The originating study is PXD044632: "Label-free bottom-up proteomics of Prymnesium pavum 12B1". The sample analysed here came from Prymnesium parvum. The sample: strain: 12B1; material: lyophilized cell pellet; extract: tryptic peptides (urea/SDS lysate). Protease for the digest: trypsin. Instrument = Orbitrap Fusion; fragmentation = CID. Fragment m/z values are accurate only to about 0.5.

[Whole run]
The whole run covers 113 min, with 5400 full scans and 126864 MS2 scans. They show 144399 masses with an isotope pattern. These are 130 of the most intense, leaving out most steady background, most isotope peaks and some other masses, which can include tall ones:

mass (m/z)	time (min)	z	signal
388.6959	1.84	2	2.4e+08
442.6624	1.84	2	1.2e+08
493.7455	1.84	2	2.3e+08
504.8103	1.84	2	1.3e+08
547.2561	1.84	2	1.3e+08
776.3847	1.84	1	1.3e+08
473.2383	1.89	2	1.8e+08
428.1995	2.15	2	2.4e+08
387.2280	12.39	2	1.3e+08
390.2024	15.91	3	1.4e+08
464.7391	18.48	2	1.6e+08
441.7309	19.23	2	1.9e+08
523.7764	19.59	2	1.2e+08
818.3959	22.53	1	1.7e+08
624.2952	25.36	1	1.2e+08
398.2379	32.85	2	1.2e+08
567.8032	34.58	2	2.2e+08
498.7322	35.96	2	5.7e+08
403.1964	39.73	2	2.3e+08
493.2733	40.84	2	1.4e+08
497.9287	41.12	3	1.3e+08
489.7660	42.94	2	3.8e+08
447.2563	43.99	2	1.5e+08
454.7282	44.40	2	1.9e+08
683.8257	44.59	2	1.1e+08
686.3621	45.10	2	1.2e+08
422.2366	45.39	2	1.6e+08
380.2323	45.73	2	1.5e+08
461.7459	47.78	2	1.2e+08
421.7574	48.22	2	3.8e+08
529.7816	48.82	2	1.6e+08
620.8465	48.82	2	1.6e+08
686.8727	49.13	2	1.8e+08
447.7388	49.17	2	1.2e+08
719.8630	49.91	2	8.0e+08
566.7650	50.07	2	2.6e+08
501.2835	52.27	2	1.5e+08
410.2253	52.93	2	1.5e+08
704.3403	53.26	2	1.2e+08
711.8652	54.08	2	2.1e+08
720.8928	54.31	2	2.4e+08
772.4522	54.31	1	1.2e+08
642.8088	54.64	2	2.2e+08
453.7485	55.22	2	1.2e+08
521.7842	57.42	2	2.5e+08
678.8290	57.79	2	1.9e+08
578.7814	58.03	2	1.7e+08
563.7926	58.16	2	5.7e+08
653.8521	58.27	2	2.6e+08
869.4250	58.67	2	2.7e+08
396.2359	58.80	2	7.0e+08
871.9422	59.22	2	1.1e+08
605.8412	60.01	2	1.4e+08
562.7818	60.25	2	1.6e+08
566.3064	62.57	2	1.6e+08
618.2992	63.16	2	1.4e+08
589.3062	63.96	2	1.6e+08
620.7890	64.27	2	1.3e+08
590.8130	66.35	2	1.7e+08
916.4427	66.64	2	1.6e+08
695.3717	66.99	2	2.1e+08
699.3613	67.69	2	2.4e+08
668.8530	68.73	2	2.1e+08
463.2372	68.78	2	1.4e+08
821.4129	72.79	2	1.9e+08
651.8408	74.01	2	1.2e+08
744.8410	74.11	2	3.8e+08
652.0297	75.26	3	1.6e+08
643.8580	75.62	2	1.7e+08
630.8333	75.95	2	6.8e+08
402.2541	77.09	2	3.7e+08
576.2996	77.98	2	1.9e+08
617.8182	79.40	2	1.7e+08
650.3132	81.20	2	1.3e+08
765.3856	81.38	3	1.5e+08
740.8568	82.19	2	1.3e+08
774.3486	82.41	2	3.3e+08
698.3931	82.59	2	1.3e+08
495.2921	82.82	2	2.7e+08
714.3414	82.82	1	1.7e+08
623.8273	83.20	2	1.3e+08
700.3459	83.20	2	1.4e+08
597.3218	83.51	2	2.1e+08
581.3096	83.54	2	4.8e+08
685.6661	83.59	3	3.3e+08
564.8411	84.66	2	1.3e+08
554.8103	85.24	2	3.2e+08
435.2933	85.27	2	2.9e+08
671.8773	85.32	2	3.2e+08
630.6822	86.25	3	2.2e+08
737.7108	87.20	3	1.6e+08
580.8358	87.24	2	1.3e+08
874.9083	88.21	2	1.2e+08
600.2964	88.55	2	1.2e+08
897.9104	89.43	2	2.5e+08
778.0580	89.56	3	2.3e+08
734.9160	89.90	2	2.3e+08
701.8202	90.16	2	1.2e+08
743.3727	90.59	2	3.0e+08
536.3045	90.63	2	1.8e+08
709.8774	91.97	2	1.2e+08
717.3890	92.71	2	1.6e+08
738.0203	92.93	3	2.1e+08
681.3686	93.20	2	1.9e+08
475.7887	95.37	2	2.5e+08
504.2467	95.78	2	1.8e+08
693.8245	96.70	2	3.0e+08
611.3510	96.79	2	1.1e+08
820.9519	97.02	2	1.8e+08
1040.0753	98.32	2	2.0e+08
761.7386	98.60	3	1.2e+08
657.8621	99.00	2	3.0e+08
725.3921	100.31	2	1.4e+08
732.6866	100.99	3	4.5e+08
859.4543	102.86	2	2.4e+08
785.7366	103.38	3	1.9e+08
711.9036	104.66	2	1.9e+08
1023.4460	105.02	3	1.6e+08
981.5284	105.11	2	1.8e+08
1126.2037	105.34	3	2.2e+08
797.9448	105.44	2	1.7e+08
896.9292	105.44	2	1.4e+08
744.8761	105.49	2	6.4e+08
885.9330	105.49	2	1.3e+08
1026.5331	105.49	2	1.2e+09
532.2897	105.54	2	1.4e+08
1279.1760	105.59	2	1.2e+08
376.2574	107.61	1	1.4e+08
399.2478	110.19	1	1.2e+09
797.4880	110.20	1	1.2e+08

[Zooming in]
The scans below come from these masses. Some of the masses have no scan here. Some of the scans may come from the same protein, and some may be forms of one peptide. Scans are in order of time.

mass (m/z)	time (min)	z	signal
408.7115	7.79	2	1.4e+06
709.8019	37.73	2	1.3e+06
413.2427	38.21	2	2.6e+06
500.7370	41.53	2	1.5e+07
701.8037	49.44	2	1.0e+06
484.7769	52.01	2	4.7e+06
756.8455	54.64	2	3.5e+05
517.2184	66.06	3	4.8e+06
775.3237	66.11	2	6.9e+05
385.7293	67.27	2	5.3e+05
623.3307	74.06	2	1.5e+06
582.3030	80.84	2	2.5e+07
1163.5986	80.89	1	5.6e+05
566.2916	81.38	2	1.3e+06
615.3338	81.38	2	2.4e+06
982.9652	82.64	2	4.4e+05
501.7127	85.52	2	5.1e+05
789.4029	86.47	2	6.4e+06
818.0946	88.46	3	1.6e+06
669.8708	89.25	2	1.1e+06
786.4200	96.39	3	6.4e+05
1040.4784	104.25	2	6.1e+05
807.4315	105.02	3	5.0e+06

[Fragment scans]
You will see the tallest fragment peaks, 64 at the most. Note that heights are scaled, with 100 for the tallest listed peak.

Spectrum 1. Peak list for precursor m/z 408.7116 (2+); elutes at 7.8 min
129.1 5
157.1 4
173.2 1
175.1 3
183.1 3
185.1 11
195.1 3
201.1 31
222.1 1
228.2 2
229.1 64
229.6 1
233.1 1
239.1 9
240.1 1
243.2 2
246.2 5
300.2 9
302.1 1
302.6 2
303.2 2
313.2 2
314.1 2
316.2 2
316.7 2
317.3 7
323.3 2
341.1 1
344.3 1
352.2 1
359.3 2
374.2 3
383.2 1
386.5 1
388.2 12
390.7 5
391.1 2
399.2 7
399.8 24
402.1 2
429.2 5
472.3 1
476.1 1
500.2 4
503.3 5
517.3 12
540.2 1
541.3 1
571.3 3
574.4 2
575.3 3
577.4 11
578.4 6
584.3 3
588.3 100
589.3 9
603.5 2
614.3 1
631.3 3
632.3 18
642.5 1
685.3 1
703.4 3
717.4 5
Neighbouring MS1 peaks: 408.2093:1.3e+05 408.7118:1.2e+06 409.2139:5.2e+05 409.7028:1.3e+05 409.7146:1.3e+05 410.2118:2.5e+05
Assignment: VEAEAAAR
Confidence: 0.99
From: Assimilatory sulfite reductase (ferredoxin) (AB1Y20_008650, A0AB34IV53)
Interpreted peaks: 157.1 y1-H2O | 175.1 y1 | 201.1 a2 | 228.2 y2-H2O | 229.1 b2 | 246.2 y2 | 300.2 b3 | 317.3 y3 | 359.3 y7^2 | 388.2 y4 | 399.8 parent-H2O^2 | 429.2 b4 | 517.3 y5 | 588.3 y6 | 589.3 y6 isotope | 717.4 y7

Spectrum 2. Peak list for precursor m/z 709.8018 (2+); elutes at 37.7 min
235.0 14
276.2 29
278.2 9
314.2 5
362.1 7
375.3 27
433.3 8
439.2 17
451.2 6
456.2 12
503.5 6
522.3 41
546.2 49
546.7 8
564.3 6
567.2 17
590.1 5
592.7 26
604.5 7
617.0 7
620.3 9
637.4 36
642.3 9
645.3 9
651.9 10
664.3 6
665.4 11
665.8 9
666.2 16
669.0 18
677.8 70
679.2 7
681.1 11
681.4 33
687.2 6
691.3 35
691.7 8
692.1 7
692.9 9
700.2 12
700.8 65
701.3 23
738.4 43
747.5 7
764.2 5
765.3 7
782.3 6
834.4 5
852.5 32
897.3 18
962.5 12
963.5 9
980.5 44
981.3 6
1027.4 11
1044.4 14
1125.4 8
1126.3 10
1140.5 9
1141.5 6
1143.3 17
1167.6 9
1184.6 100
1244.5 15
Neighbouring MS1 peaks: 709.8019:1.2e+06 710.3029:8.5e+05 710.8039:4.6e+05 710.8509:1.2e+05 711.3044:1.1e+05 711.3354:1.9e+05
Assignment: SM(ox)GM(ox)QNTDFVTR
Confidence: 0.99
From: Assimilatory sulfite reductase (ferredoxin) (AB1Y20_008650, A0AB34IV53)
Interpreted peaks: 235.0 b2 | 276.2 y2 | 375.3 y3 | 439.2 b4 | 522.3 y4 | 564.3 y9^2 | 567.2 b5 | 620.3 y5-NH3 | 637.4 y5 | 664.3 b6-NH3 | 666.2 y11^2 | 681.4 b6 | 700.8 parent-H2O^2 | 738.4 y6 | 764.2 b7-H2O | 765.3 b7-NH3 | 782.3 b7 | 834.4 y7-H2O | 852.5 y7 | 897.3 b8 | 962.5 y8-H2O | 980.5 y8 | 1027.4 b9-NH3 | 1044.4 b9 | 1167.6 y10-NH3 | 1184.6 y10 | 1244.5 b11

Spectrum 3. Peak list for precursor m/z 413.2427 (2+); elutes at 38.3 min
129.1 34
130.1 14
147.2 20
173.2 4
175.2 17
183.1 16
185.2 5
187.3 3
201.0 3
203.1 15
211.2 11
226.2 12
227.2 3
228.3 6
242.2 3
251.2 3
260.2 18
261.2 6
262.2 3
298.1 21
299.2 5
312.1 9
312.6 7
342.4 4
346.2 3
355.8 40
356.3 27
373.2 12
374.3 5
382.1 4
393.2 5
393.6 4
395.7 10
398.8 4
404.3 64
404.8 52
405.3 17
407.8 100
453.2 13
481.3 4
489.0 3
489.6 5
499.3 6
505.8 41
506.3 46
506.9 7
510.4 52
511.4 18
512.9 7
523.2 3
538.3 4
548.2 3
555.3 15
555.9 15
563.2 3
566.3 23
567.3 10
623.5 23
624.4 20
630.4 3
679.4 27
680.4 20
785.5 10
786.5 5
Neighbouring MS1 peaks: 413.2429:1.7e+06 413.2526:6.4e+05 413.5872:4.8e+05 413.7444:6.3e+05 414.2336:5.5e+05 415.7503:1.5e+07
Assignment: DSIHILK
Confidence: 0.99
From: Assimilatory sulfite reductase (ferredoxin) (AB1Y20_008650, A0AB34IV53)
Interpreted peaks: 129.1 y1-H2O | 147.2 y1 | 175.2 a2 | 185.2 b2-H2O | 203.1 b2 | 242.2 y2-H2O | 260.2 y2 | 298.1 b3-H2O | 312.1 y5^2 | 355.8 y6^2 | 373.2 y3 | 404.3 parent-H2O^2 | 453.2 b4 | 510.4 y4 | 511.4 y4 isotope | 538.3 a5 | 548.2 b5-H2O | 566.3 b5 | 567.3 b5 isotope | 623.5 y5 | 679.4 b6

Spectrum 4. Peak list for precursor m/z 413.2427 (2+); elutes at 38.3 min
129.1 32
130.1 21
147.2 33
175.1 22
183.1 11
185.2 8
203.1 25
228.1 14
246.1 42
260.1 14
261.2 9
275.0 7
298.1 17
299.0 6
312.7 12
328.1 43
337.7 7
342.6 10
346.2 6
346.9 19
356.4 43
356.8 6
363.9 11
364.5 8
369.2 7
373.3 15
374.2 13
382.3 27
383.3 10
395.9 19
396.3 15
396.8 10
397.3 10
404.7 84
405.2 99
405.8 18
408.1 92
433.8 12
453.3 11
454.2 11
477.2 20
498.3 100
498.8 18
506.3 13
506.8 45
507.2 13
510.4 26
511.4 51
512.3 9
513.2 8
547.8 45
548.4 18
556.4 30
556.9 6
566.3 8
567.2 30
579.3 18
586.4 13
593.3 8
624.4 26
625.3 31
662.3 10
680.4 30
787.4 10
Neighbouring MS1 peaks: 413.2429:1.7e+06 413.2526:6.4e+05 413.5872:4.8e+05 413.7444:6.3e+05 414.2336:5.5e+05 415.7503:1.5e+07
The same precursor as scan 3 and at about the same time. The peaks in common include scan 3's b2, b4, b5, y1, y2, y3 and y4.
Assignment: DSIHILK
Confidence: 0.98
From: Assimilatory sulfite reductase (ferredoxin) (AB1Y20_008650, A0AB34IV53)
Interpreted peaks: 129.1 y1-H2O | 147.2 y1 | 175.1 a2 | 185.2 b2-H2O | 203.1 b2 | 260.1 y2 | 298.1 b3-H2O | 373.3 y3 | 404.7 parent-H2O^2 | 453.3 b4 | 510.4 y4 | 548.4 b5-H2O | 566.3 b5

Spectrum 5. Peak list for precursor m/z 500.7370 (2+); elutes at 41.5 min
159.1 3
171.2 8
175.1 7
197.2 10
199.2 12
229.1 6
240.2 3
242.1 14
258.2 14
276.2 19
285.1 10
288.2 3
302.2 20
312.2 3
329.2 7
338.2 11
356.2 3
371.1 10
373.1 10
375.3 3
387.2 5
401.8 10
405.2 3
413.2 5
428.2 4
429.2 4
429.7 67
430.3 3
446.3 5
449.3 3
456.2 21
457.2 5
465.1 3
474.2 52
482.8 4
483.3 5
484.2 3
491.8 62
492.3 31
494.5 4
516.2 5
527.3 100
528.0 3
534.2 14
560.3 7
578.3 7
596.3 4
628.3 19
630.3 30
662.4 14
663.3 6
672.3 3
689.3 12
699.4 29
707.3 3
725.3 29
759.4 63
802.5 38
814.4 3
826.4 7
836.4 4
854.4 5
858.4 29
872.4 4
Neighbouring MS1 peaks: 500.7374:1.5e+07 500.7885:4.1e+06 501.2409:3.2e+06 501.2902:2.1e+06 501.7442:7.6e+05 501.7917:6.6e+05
Assignment: AAVEEYYR
Confidence: 0.98
From: Assimilatory sulfite reductase (ferredoxin) (AB1Y20_008650, A0AB34IV53)
Interpreted peaks: 175.1 y1 | 242.1 b3 | 338.2 y2 | 371.1 b4 | 429.7 y6^2 | 456.2 y7-H2O^2 | 483.3 y3-H2O | 491.8 parent-H2O^2 | 630.3 y4 | 663.3 b6 | 759.4 y5 | 826.4 b7 | 858.4 y6

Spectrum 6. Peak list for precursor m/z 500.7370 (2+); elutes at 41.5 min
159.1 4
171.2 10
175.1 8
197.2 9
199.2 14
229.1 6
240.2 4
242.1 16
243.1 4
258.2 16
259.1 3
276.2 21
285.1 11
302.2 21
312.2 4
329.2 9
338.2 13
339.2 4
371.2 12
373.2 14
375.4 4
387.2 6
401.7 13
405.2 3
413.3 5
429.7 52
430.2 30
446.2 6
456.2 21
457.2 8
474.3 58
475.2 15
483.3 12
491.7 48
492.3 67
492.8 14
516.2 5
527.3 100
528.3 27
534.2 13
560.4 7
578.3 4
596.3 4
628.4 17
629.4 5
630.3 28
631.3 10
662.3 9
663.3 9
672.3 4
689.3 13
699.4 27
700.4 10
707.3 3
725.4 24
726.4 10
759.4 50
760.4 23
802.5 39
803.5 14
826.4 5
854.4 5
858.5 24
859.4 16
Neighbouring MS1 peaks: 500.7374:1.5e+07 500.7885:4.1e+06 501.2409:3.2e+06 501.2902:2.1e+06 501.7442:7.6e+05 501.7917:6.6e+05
The same precursor as scan 5 and at about the same time. Shared peaks include scan 5's b4, b7, y1, y2, y4, y5, y6 and y6^2.
Assignment: AAVEEYYR
Confidence: 0.98
From: Assimilatory sulfite reductase (ferredoxin) (AB1Y20_008650, A0AB34IV53)
Interpreted peaks: 175.1 y1 | 242.1 b3 | 338.2 y2 | 371.2 b4 | 429.7 y6^2 | 483.3 y3-H2O | 491.7 parent-H2O^2 | 630.3 y4 | 631.3 y4 isotope | 759.4 y5 | 760.4 y5 isotope | 826.4 b7 | 858.5 y6 | 859.4 y6 isotope

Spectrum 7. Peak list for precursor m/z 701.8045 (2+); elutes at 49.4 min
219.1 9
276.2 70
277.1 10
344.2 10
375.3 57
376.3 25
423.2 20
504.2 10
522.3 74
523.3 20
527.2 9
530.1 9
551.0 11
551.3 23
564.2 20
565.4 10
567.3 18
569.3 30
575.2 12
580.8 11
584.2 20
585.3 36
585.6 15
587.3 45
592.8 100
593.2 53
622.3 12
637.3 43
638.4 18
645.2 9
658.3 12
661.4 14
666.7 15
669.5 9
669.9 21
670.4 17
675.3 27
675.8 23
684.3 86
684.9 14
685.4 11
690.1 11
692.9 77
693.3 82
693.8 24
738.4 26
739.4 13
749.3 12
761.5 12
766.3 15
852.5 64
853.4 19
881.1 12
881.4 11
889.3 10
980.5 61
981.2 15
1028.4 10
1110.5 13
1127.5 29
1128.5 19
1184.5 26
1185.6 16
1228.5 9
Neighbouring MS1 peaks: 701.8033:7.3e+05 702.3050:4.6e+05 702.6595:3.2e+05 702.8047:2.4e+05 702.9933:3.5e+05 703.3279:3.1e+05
Compared with scan 2, this peptide measures about 15.99 Da lighter. Shared peaks include that scan's y3, y4, y5, y6, y7, y8 and y10. Moved by the same mass: scan 2's b2 to 219.1, b4 to 423.2, b5 to 551.3, b7 to 766.3, b8 to 881.4.
Assignment: SMGM(ox)QNTDFVTR
Confidence: 0.98
From: Assimilatory sulfite reductase (ferredoxin) (AB1Y20_008650, A0AB34IV53)
Interpreted peaks: 219.1 b2 | 276.2 y2 or b3 | 375.3 y3 | 423.2 b4 | 522.3 y4 | 551.3 b5 | 592.8 y10^2 | 637.3 y5 | 638.4 y5 isotope | 658.3 y11^2 | 692.9 parent-H2O^2 | 738.4 y6 | 739.4 y6 isotope | 749.3 b7-NH3 | 766.3 b7 | 852.5 y7 | 853.4 y7 isotope | 881.4 b8 | 980.5 y8 | 1028.4 b9 | 1110.5 b10-NH3 or y9-NH3 | 1127.5 b10 or y9 | 1184.5 y10 | 1185.6 y10 isotope | 1228.5 b11

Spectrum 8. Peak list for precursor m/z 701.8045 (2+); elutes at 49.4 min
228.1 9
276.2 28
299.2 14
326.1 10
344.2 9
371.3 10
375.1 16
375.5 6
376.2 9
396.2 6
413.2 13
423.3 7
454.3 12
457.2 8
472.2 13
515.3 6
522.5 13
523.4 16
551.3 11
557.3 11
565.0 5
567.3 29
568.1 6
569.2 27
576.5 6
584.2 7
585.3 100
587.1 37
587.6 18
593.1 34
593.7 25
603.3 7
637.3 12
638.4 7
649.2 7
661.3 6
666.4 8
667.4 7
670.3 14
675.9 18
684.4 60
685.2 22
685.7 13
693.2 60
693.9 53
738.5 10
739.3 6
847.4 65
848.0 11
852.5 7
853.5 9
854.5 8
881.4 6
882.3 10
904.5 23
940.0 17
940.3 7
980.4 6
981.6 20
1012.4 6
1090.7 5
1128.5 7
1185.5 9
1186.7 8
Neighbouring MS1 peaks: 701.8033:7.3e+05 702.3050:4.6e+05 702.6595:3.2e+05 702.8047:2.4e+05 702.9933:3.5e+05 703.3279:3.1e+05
The same precursor as scan 7 and at about the same time. The peaks in common include that scan's b8, y3, y4, y5, y6, y7, y8 and y10^2.
Assignment: SMGM(ox)QNTDFVTR
Confidence: 0.90
Other candidates: SM(ox)GMQNTDFVTR (0.10)
From: Assimilatory sulfite reductase (ferredoxin) (AB1Y20_008650, A0AB34IV53)
Interpreted peaks for the leading candidate: 276.2 b3 or y2 | 375.1 y3 | 423.3 b4 | 522.5 y4 | 523.4 a5 | 551.3 b5 | 593.1 y10^2 | 637.3 y5 | 693.2 parent-H2O^2 | 738.5 y6 | 739.3 y6 isotope | 852.5 y7 | 881.4 b8 | 980.4 y8

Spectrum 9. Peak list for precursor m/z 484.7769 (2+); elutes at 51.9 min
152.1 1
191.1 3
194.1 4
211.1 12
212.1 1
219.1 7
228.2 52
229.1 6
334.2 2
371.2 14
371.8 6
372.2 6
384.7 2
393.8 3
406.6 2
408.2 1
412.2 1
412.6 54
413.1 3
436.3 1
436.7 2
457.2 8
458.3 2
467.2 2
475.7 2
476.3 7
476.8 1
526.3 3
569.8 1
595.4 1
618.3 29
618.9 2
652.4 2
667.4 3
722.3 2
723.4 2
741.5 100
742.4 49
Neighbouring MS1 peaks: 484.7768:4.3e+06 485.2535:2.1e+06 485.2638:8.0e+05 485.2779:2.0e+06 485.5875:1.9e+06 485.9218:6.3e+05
Assignment: no peptide assigned

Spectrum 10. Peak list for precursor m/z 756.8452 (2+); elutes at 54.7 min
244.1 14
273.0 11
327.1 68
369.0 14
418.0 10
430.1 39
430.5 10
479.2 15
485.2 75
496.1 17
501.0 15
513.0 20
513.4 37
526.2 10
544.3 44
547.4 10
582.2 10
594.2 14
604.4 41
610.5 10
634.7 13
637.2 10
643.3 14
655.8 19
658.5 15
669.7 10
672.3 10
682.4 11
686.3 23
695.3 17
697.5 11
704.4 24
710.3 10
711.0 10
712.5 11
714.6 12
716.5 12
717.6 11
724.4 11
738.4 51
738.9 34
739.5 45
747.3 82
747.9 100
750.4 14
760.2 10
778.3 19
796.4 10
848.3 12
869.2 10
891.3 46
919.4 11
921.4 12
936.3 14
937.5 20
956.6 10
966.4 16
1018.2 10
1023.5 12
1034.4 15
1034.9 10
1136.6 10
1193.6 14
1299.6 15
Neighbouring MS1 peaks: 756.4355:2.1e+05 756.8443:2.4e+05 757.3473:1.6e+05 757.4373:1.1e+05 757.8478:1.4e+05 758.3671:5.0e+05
Assignment: (pyro)-QTHEDTTIGGLSDR
Confidence: 0.99
From: Glycosyl transferase family 25 domain-containing protein (AB1Y20_003126, A0AB34JAI3)
Interpreted peaks: 479.2 b4 | 582.2 y11^2 | 594.2 b5 | 604.4 y6 | 695.3 b6 | 747.9 parent-H2O^2 | 778.3 b7-H2O | 796.4 b7 | 891.3 b8-H2O | 919.4 y9 | 966.4 b9 | 1023.5 b10 | 1034.4 y10 | 1136.6 b11

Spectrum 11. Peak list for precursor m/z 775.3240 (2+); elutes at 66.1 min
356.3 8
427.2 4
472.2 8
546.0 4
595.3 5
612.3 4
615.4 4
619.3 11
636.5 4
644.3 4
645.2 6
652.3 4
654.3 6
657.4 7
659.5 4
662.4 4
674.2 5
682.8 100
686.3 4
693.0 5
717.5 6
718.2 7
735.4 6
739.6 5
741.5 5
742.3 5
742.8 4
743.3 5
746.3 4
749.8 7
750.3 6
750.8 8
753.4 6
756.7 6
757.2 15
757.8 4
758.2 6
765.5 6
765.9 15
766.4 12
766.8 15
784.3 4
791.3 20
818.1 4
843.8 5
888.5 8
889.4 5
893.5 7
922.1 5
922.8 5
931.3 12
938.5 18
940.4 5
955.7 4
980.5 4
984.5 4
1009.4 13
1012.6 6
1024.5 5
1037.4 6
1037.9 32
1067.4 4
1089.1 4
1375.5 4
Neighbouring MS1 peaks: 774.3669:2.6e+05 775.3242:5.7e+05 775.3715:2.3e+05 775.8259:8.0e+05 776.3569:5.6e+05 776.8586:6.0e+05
Assignment: NAPEEAFGDFC(cam)HR
Confidence: 0.99
From: Assimilatory sulfite reductase (ferredoxin) (AB1Y20_008650, A0AB34IV53)
Interpreted peaks: 472.2 y3 | 595.3 b6-NH3 | 612.3 b6 | 619.3 y4 | 682.8 y11^2 | 742.3 b7-NH3 | 766.4 parent-H2O^2 | 791.3 y6 | 931.3 b9 | 938.5 y7 | 1009.4 y8 | 1375.5 b12

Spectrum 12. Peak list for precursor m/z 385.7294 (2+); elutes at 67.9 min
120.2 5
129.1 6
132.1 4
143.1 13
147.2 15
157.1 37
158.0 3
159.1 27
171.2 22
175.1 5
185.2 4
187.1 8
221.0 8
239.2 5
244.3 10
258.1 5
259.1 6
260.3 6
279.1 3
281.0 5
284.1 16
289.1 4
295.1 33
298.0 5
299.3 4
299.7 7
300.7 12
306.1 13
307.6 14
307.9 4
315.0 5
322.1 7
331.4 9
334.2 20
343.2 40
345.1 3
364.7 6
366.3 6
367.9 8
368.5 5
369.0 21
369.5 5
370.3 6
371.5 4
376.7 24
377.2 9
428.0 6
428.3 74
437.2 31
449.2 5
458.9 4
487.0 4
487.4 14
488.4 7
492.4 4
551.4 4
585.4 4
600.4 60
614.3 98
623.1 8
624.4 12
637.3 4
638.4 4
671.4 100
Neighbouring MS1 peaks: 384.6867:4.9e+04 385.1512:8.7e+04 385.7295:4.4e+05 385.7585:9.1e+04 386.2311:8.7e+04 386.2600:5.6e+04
Assignment: VGWPAIK
Confidence: 0.90
From: Assimilatory sulfite reductase (ferredoxin) (AB1Y20_008650, A0AB34IV53)
Interpreted peaks: 147.2 y1 | 157.1 b2 | 159.1 immonium W | 260.3 y2 | 307.6 y5^2 | 331.4 y3 | 343.2 b3 | 376.7 parent-H2O^2 | 428.3 y4 | 614.3 y5 | 624.4 b6 | 671.4 y6

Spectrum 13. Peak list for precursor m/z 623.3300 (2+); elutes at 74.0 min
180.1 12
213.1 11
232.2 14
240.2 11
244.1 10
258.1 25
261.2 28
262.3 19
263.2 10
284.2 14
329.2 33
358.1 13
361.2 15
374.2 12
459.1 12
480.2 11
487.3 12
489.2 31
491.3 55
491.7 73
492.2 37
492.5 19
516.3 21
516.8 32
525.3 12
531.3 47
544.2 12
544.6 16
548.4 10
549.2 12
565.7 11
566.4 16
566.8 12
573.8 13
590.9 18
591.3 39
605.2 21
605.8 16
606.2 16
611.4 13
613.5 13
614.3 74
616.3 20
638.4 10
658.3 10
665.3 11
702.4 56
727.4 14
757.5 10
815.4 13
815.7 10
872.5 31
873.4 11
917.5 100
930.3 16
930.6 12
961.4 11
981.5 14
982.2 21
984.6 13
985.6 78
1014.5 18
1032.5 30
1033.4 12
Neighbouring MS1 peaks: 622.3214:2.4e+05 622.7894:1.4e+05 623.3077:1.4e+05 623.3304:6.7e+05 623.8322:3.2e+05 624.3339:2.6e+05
Assignment: LM(ox)LGINVEQGR
Confidence: 0.99
From: Assimilatory sulfite reductase (ferredoxin) (AB1Y20_008650, A0AB34IV53)
Interpreted peaks: 232.2 y2 | 261.2 b2 | 374.2 b3 | 489.2 y4 | 516.3 a5 | 614.3 parent-H2O^2 | 658.3 b6 | 702.4 y6 | 757.5 b7 | 815.4 y7 | 872.5 y8 | 873.4 y8 isotope | 985.6 y9 | 1014.5 b9

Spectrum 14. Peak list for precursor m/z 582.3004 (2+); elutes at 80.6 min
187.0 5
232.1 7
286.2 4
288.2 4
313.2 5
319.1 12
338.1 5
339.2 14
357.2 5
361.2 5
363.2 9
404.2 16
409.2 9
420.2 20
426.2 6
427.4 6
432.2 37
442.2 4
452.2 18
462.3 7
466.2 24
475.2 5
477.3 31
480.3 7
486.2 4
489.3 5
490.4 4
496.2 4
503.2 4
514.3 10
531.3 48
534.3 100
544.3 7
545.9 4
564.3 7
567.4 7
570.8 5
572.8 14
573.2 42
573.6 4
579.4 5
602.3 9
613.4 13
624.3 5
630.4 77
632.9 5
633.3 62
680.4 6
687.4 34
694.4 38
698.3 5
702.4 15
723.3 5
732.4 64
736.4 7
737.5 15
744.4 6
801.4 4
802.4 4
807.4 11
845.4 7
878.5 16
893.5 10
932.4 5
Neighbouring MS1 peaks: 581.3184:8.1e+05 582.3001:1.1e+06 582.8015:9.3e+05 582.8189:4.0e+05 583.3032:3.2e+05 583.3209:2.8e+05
Assignment: GFNIVVGGGMGR
Confidence: 0.99
From: Assimilatory sulfite reductase (ferredoxin) (AB1Y20_008650, A0AB34IV53)
Interpreted peaks: 187.0 b2-H2O | 232.1 y2 | 319.1 b3 | 363.2 y3 | 404.2 a4 | 420.2 y4 | 432.2 b4 | 477.3 y5 | 480.3 y10^2 | 503.2 a5 | 514.3 b5-NH3 | 531.3 b5 | 534.3 y6 | 573.2 parent-H2O^2 | 613.4 b6-NH3 | 630.4 b6 | 633.3 y7 | 687.4 b7 | 732.4 y8 | 744.4 b8 | 801.4 b9 | 845.4 y9 | 932.4 b10

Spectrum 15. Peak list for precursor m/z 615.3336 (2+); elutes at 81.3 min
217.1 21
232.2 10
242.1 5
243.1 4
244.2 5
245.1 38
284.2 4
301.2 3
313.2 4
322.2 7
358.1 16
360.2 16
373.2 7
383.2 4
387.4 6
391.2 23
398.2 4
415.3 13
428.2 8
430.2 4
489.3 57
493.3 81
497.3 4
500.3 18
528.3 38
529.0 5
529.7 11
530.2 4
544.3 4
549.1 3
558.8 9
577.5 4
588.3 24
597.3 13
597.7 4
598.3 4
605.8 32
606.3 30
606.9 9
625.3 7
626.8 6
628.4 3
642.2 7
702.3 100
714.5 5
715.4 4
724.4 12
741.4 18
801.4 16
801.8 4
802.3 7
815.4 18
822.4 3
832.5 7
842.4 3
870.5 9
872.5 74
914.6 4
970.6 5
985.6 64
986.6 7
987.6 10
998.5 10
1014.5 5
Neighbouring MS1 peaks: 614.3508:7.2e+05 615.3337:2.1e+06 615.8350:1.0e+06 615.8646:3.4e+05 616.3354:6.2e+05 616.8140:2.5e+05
Against scan 13, the neutral mass is about 15.99 Da lighter. Shared peaks include that scan's y2, y4, y6, y7, y8 and y9. Moved by the same mass: scan 13's b2 to 245.1, b3 to 358.1, b6 to 642.2, b7 to 741.4, b9 to 998.5.
Assignment: LMLGINVEQGR
Confidence: 0.99
From: Assimilatory sulfite reductase (ferredoxin) (AB1Y20_008650, A0AB34IV53)
Interpreted peaks: 217.1 a2 | 232.2 y2 | 245.1 b2 | 358.1 b3 | 360.2 y3 | 387.4 a4 | 415.3 b4 | 489.3 y4 | 493.3 y9^2 | 500.3 a5 | 528.3 b5 | 558.8 y10^2 | 588.3 y5 | 605.8 parent-H2O^2 | 625.3 b6-NH3 | 642.2 b6 | 702.3 y6 | 724.4 b7-NH3 | 741.4 b7 | 815.4 y7 | 870.5 b8 | 872.5 y8 | 970.6 a9 | 985.6 y9 | 986.6 y9 isotope | 998.5 b9

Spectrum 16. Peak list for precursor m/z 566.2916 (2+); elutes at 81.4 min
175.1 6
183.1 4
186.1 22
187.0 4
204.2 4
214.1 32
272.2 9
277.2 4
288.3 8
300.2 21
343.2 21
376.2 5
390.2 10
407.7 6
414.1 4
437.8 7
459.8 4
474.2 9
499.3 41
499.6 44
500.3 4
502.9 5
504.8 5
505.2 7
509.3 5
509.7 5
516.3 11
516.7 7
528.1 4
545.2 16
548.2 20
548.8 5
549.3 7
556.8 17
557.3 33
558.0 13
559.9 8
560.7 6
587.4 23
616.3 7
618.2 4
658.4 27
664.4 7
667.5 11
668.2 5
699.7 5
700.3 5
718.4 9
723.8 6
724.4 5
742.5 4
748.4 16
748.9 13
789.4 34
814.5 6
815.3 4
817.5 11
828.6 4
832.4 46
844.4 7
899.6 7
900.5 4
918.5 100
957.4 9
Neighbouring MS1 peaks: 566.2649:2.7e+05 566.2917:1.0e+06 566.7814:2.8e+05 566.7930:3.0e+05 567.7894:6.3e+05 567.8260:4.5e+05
Assignment: NVEMAADLLR
Confidence: 0.99
From: Uncharacterized protein (AB1Y20_007607, A0AB34IY90)
Interpreted peaks: 175.1 y1 | 186.1 a2 | 214.1 b2 | 288.3 y2 | 343.2 b3 | 459.8 y8^2 | 474.2 b4 | 499.3 y4-NH3 | 509.3 y9^2 | 516.3 y4 | 528.1 b5-NH3 | 545.2 b5 | 557.3 parent-H2O^2 | 587.4 y5 | 616.3 b6 | 658.4 y6 | 789.4 y7 | 844.4 b8 | 918.5 y8 | 957.4 b9

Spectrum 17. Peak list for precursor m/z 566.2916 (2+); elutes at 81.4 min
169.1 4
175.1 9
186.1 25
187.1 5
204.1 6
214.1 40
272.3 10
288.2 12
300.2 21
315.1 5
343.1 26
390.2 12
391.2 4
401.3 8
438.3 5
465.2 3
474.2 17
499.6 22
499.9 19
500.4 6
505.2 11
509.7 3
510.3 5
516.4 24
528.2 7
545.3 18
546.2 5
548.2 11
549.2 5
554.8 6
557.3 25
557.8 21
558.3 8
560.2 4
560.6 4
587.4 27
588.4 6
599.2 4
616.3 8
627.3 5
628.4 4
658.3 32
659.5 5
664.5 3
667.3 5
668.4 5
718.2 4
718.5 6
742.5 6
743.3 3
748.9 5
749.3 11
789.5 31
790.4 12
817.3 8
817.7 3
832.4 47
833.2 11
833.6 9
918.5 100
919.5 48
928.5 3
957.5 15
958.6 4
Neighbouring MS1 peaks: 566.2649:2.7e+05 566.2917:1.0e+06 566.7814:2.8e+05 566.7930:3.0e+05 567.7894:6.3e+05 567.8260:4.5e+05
The same precursor as scan 16 and at about the same time. The peaks in common include scan 16's b9, y1, y2, y4, y5, y6, y7 and y8.
Assignment: NVEMAADLLR
Confidence: 0.99
From: Uncharacterized protein (AB1Y20_007607, A0AB34IY90)
Interpreted peaks: 175.1 y1 | 186.1 a2 | 214.1 b2 | 288.2 y2 | 343.1 b3 | 401.3 y3 | 474.2 b4 | 516.4 y4 | 528.2 b5-NH3 | 545.3 b5 | 546.2 b5 isotope | 557.3 parent-H2O^2 | 587.4 y5 | 588.4 y5 isotope | 599.2 b6-NH3 | 616.3 b6 | 658.3 y6 | 659.5 y6 isotope | 789.5 y7 | 790.4 y7 isotope | 918.5 y8 | 919.5 y8 isotope | 957.5 b9 | 958.6 b9 isotope

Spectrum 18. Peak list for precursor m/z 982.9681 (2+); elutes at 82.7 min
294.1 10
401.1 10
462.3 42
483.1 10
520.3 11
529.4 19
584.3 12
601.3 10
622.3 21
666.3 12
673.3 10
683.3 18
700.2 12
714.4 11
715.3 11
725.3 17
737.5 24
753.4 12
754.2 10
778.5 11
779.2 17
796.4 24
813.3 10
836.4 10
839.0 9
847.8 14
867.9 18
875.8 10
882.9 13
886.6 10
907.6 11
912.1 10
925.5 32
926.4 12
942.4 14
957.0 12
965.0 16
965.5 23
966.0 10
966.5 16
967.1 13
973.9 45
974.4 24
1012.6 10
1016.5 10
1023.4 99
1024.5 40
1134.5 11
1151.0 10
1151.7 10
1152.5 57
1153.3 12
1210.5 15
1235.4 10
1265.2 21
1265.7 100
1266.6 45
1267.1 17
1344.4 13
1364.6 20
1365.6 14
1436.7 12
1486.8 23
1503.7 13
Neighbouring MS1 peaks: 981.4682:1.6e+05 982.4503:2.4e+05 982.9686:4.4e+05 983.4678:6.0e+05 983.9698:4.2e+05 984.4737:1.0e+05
Assignment: TNANSLVLEGTQDC(cam)PAFK
Confidence: 0.99
From: Uncharacterized protein (AB1Y20_007607, A0AB34IY90)
Interpreted peaks: 294.1 y2 | 401.1 b4 | 462.3 y4 | 584.3 b6-NH3 | 601.3 b6 | 622.3 y5 | 683.3 b7-NH3 | 700.2 b7 | 737.5 y6 | 796.4 b8-NH3 | 813.3 b8 | 925.5 b9-NH3 | 926.4 b9-NH3 isotope | 942.4 b9 | 973.9 parent-H2O^2 | 1023.4 y9 | 1024.5 y9 isotope | 1134.5 y10-H2O | 1152.5 y10 | 1210.5 b12-H2O | 1265.7 y11 | 1266.6 y11 isotope | 1364.6 y12 | 1365.6 y12 isotope | 1486.8 b14-NH3 | 1503.7 b14

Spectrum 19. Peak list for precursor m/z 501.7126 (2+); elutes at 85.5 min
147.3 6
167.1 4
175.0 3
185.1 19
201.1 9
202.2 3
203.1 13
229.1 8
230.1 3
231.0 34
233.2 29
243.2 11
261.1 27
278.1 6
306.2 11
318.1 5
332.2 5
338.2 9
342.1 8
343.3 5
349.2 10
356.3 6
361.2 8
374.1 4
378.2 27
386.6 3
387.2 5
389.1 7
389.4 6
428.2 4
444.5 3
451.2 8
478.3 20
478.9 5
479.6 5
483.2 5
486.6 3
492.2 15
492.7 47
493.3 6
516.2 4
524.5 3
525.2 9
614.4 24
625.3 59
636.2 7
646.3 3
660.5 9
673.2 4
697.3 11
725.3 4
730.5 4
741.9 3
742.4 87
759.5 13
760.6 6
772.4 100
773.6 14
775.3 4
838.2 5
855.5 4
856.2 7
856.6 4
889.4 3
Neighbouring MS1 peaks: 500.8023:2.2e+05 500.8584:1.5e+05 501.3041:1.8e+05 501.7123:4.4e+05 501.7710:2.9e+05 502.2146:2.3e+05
Assignment: DDFFEAMK
Confidence: 0.99
From: Assimilatory sulfite reductase (ferredoxin) (AB1Y20_008650, A0AB34IV53)
Interpreted peaks: 147.3 y1 | 203.1 a2 | 231.0 b2 | 261.1 y2-NH3 | 278.1 y2 | 332.2 y3-NH3 | 349.2 y3 | 378.2 b3 | 478.3 y4 | 492.7 parent-H2O^2 | 525.2 b4 | 625.3 y5 | 636.2 b5-H2O | 697.3 a6 | 725.3 b6 | 772.4 y6 | 773.6 y6 isotope | 856.2 b7

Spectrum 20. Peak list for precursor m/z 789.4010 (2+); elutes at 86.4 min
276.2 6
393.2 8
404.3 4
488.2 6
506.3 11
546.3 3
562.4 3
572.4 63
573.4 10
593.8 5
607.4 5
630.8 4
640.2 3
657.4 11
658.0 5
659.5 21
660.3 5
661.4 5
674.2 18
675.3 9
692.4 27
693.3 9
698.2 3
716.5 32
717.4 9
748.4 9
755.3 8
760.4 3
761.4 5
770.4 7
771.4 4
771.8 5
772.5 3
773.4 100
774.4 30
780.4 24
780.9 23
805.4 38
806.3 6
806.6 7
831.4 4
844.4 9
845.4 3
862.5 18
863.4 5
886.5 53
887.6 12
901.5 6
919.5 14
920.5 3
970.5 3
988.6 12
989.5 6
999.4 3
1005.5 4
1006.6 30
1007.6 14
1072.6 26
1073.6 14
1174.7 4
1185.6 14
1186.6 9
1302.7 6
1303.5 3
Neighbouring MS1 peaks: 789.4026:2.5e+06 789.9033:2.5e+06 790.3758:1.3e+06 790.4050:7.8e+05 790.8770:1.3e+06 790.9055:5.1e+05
Assignment: TYQLWLGGSPAQTR
Confidence: 0.99
From: Assimilatory sulfite reductase (ferredoxin) (AB1Y20_008650, A0AB34IV53)
Interpreted peaks: 276.2 y2 | 393.2 b3 | 404.3 y3 | 488.2 b4-H2O | 506.3 b4 | 572.4 y5 | 573.4 y5 isotope | 657.4 y12^2 | 659.5 y6 | 660.3 y6 isotope | 674.2 b5-H2O | 692.4 b5 | 693.3 b5 isotope | 716.5 y7 | 717.4 y7 isotope | 755.3 y8-H2O | 773.4 y8 | 774.4 y8 isotope | 780.4 parent-H2O^2 | 805.4 b6 | 806.3 b6 isotope | 844.4 b7-H2O | 862.5 b7 | 863.4 b7 isotope | 886.5 y9 | 887.6 y9 isotope | 901.5 b8-H2O | 919.5 b8 | 920.5 b8 isotope | 988.6 b9-H2O | 1006.6 b9 | 1007.6 b9 isotope | 1072.6 y10 | 1073.6 y10 isotope | 1174.7 b11 | 1185.6 y11 | 1186.6 y11 isotope | 1302.7 b12 | 1303.5 b12 isotope

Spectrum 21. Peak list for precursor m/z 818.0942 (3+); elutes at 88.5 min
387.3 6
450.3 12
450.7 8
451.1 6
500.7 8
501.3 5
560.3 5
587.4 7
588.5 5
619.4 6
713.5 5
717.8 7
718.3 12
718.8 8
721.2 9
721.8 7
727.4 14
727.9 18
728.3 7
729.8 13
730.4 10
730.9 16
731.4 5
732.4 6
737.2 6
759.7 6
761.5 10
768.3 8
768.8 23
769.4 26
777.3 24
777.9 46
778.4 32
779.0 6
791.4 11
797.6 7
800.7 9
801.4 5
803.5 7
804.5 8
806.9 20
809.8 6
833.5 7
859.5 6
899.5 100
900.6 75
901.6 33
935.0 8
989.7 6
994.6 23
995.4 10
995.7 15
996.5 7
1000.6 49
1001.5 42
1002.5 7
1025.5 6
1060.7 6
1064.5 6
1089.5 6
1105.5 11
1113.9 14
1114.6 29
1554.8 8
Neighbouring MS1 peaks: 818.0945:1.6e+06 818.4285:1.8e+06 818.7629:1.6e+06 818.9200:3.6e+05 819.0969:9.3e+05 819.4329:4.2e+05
Assignment: LLVDKYDM(ox)PM(ox)TLTPSQSIVLR
Confidence: 0.99
From: Assimilatory sulfite reductase (ferredoxin) (AB1Y20_008650, A0AB34IV53)
Interpreted peaks: 387.3 y3 | 450.3 y8^2 | 587.4 y5 | 718.3 b12-H2O^2 or b12-NH3^2 | 721.2 y13-H2O^2 or y13-NH3^2 | 729.8 y13^2 | 732.4 b6 | 768.3 b13-H2O^2 | 777.9 b13^2 | 803.5 y14^2 | 899.5 y8 | 994.6 b8 | 1000.6 y9 | 1113.9 y19^2 or y10

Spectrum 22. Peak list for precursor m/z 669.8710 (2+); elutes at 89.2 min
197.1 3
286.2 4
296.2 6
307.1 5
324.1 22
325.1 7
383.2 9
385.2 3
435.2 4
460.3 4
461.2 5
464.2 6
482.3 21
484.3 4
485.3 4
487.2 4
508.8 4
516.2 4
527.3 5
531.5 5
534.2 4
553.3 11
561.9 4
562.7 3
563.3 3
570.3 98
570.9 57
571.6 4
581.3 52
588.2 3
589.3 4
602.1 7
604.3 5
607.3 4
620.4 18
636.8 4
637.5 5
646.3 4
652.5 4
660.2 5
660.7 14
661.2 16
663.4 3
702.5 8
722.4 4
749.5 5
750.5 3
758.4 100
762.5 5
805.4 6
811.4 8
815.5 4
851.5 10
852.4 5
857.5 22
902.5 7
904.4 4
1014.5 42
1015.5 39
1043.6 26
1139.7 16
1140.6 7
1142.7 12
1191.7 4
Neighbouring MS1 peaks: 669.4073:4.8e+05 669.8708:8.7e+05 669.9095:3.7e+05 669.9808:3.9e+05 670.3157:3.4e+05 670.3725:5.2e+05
Assignment: VPVGEVPPELFR
Confidence: 0.99
From: Assimilatory sulfite reductase (ferredoxin) (AB1Y20_008650, A0AB34IV53)
Interpreted peaks: 197.1 b2 | 296.2 b3 | 435.2 y3 | 464.2 b5-H2O | 482.3 b5 | 553.3 a6 | 563.3 b6-H2O | 581.3 b6 | 620.4 y11^2 | 660.7 parent-H2O^2 | 758.4 y6 | 857.5 y7 | 904.4 b9 | 1043.6 y9 | 1142.7 y10

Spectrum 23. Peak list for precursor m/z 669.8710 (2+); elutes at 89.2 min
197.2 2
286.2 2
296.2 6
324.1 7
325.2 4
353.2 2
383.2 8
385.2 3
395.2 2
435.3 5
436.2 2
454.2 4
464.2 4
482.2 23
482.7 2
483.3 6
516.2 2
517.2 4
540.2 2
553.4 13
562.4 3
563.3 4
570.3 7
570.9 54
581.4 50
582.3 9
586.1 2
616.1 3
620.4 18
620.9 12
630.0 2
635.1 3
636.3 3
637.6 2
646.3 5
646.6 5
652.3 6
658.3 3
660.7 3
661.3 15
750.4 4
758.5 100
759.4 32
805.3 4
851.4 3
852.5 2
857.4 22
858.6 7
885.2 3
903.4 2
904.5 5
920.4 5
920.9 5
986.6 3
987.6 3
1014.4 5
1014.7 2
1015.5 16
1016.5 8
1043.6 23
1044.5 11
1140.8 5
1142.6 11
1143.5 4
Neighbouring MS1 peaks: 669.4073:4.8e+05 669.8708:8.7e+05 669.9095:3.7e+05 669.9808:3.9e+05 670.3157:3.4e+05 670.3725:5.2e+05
The same precursor as scan 22 and at about the same time. Shared peaks include scan 22's b6, b9, y3, y6, y7, y9, y10 and y11^2.
Assignment: VPVGEVPPELFR
Confidence: 0.99
From: Assimilatory sulfite reductase (ferredoxin) (AB1Y20_008650, A0AB34IV53)
Interpreted peaks: 197.2 b2 | 296.2 b3 | 353.2 b4 | 435.3 y3 | 454.2 a5 | 464.2 b5-H2O | 482.2 b5 | 563.3 b6-H2O | 581.4 b6 | 582.3 b6 isotope | 620.4 y11^2 | 758.5 y6 | 759.4 y6 isotope | 857.4 y7 | 858.6 y7 isotope | 904.5 b9 | 986.6 y8 | 1043.6 y9 | 1044.5 y9 isotope | 1142.6 y10 | 1143.5 y10 isotope

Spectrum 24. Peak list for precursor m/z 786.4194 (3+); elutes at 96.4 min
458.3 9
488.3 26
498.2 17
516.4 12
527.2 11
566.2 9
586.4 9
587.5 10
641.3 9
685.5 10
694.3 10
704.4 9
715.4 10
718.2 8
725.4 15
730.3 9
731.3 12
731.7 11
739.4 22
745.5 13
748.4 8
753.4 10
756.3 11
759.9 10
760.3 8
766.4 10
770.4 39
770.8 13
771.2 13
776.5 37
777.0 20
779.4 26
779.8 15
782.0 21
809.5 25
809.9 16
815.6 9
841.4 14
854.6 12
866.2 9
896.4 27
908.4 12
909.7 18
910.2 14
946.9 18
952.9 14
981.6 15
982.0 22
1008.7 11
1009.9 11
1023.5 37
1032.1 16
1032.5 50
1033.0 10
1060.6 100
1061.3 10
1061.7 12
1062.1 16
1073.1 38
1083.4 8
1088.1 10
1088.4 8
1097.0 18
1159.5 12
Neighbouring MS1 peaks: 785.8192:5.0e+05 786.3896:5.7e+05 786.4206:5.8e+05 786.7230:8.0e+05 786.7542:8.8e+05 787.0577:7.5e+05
Assignment: not identified

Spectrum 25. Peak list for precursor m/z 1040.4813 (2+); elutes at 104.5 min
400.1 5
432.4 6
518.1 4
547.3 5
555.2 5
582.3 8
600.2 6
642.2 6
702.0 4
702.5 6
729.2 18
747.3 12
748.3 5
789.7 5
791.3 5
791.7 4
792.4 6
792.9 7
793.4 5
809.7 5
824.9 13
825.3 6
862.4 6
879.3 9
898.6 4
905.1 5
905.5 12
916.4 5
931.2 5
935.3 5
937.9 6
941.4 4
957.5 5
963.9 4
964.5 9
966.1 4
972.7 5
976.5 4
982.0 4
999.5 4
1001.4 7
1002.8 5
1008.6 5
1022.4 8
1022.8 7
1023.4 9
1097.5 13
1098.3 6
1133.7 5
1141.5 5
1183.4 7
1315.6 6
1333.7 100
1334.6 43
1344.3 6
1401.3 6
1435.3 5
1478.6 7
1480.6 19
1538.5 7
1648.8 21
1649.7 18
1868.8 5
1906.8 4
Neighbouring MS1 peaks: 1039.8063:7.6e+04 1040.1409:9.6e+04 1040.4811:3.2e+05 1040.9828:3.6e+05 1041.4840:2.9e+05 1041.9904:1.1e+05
Assignment: SIAC(cam)PAFPLC(cam)GLAM(ox)AEAER
Confidence: 0.90
From: Assimilatory sulfite reductase (ferredoxin) (AB1Y20_008650, A0AB34IV53)
Interpreted peaks: 582.3 b6-H2O | 600.2 b6 | 729.2 b7-H2O | 747.3 b7 | 748.3 b7 isotope | 824.9 y15^2 | 905.1 y16^2 | 957.5 b9 | 1315.6 y12-H2O | 1333.7 y12 | 1334.6 y12 isotope | 1480.6 y13 | 1648.8 y15 | 1649.7 y15 isotope

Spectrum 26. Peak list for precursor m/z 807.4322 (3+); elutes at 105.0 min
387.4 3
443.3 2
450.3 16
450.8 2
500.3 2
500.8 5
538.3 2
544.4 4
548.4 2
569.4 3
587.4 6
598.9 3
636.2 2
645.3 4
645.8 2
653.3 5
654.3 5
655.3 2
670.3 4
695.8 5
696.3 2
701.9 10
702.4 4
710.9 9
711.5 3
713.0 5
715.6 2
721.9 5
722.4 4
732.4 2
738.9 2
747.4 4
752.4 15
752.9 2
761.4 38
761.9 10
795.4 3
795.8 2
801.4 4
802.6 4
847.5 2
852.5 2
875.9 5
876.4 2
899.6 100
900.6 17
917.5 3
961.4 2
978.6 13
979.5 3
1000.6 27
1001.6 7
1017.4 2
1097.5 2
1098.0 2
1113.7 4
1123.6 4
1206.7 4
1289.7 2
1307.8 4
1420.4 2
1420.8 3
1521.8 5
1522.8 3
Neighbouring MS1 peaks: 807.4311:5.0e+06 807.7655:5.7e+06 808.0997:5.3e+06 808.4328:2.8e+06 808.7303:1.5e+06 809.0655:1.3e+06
Relative to scan 21, this peptide measures about 31.99 Da lighter. Recurring here: that scan's y3, y5, y8, y8^2 and y9. Moved by the same mass, divided by the ion's charge: scan 21's b13^2 to 761.4.
Assignment: LLVDKYDMPMTLTPSQSIVLR
Confidence: 0.99
From: Assimilatory sulfite reductase (ferredoxin) (AB1Y20_008650, A0AB34IV53)
Interpreted peaks: 387.4 y3 | 450.3 y8^2 | 500.8 y9^2 | 587.4 y5 | 598.9 y11-H2O^2 | 654.3 b11^2 | 701.9 b12-H2O^2 | 710.9 b12^2 | 713.0 y13-H2O^2 | 715.6 y6 | 721.9 y13^2 | 752.4 b13-H2O^2 | 761.4 b13^2 | 802.6 y7 | 847.5 b7 | 899.6 y8 | 900.6 y8 isotope | 978.6 b8 | 979.5 b8 isotope | 1000.6 y9 | 1001.6 y9 isotope | 1113.7 y10 | 1123.6 b20^2 | 1206.7 b10 | 1289.7 b11-H2O | 1307.8 b11 | 1420.8 b12 | 1521.8 b13 | 1522.8 b13 isotope

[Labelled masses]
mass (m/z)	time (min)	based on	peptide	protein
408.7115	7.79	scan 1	VEAEAAAR	Assimilatory sulfite reductase (ferredoxin) (A0AB34IV53)
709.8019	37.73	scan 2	SM(ox)GM(ox)QNTDFVTR	Assimilatory sulfite reductase (ferredoxin) (A0AB34IV53)
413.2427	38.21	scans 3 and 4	DSIHILK	Assimilatory sulfite reductase (ferredoxin) (A0AB34IV53)
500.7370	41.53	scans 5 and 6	AAVEEYYR	Assimilatory sulfite reductase (ferredoxin) (A0AB34IV53)
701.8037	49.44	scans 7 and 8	SMGM(ox)QNTDFVTR	Assimilatory sulfite reductase (ferredoxin) (A0AB34IV53)
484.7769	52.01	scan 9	unknown	-
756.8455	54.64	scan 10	(pyro)-QTHEDTTIGGLSDR	Glycosyl transferase family 25 domain-containing protein (A0AB34JAI3)
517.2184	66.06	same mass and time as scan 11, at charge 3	NAPEEAFGDFC(cam)HR	Assimilatory sulfite reductase (ferredoxin) (A0AB34IV53)
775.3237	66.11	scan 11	NAPEEAFGDFC(cam)HR	Assimilatory sulfite reductase (ferredoxin) (A0AB34IV53)
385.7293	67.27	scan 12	VGWPAIK	Assimilatory sulfite reductase (ferredoxin) (A0AB34IV53)
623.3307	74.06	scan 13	LM(ox)LGINVEQGR	Assimilatory sulfite reductase (ferredoxin) (A0AB34IV53)
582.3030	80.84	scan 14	GFNIVVGGGMGR	Assimilatory sulfite reductase (ferredoxin) (A0AB34IV53)
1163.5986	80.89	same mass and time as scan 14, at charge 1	GFNIVVGGGMGR	Assimilatory sulfite reductase (ferredoxin) (A0AB34IV53)
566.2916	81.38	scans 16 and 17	NVEMAADLLR	Uncharacterized protein (A0AB34IY90)
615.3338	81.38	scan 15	LMLGINVEQGR	Assimilatory sulfite reductase (ferredoxin) (A0AB34IV53)
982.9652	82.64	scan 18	TNANSLVLEGTQDC(cam)PAFK	Uncharacterized protein (A0AB34IY90)
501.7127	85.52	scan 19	DDFFEAMK	Assimilatory sulfite reductase (ferredoxin) (A0AB34IV53)
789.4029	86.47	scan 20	TYQLWLGGSPAQTR	Assimilatory sulfite reductase (ferredoxin) (A0AB34IV53)
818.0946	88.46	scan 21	LLVDKYDM(ox)PM(ox)TLTPSQSIVLR	Assimilatory sulfite reductase (ferredoxin) (A0AB34IV53)
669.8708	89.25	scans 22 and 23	VPVGEVPPELFR	Assimilatory sulfite reductase (ferredoxin) (A0AB34IV53)
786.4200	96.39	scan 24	unknown	-
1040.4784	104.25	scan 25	SIAC(cam)PAFPLC(cam)GLAM(ox)AEAER	Assimilatory sulfite reductase (ferredoxin) (A0AB34IV53)
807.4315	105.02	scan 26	LLVDKYDMPMTLTPSQSIVLR	Assimilatory sulfite reductase (ferredoxin) (A0AB34IV53)

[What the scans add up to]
- Scans 1, 2, 3, 4, 5, 6, 7, 8, 11, 12, 13, 14, 15, 19, 20, 21, 22, 23, 25 and 26: 13 peptides of Assimilatory sulfite reductase (ferredoxin) (AB1Y20_008650, A0AB34IV53). These scans cover residues 111-117, 147-158, 259-266, 339-350, 371-378, 447-457, 472-492, 524-542, 557-568, 593-606, 637-656 and 696-703 of its 720 residues.
- Scans 16, 17 and 18: 2 peptides of Uncharacterized protein (AB1Y20_007607, A0AB34IY90). These scans cover residues 91-100 and 128-145 of its 321 residues.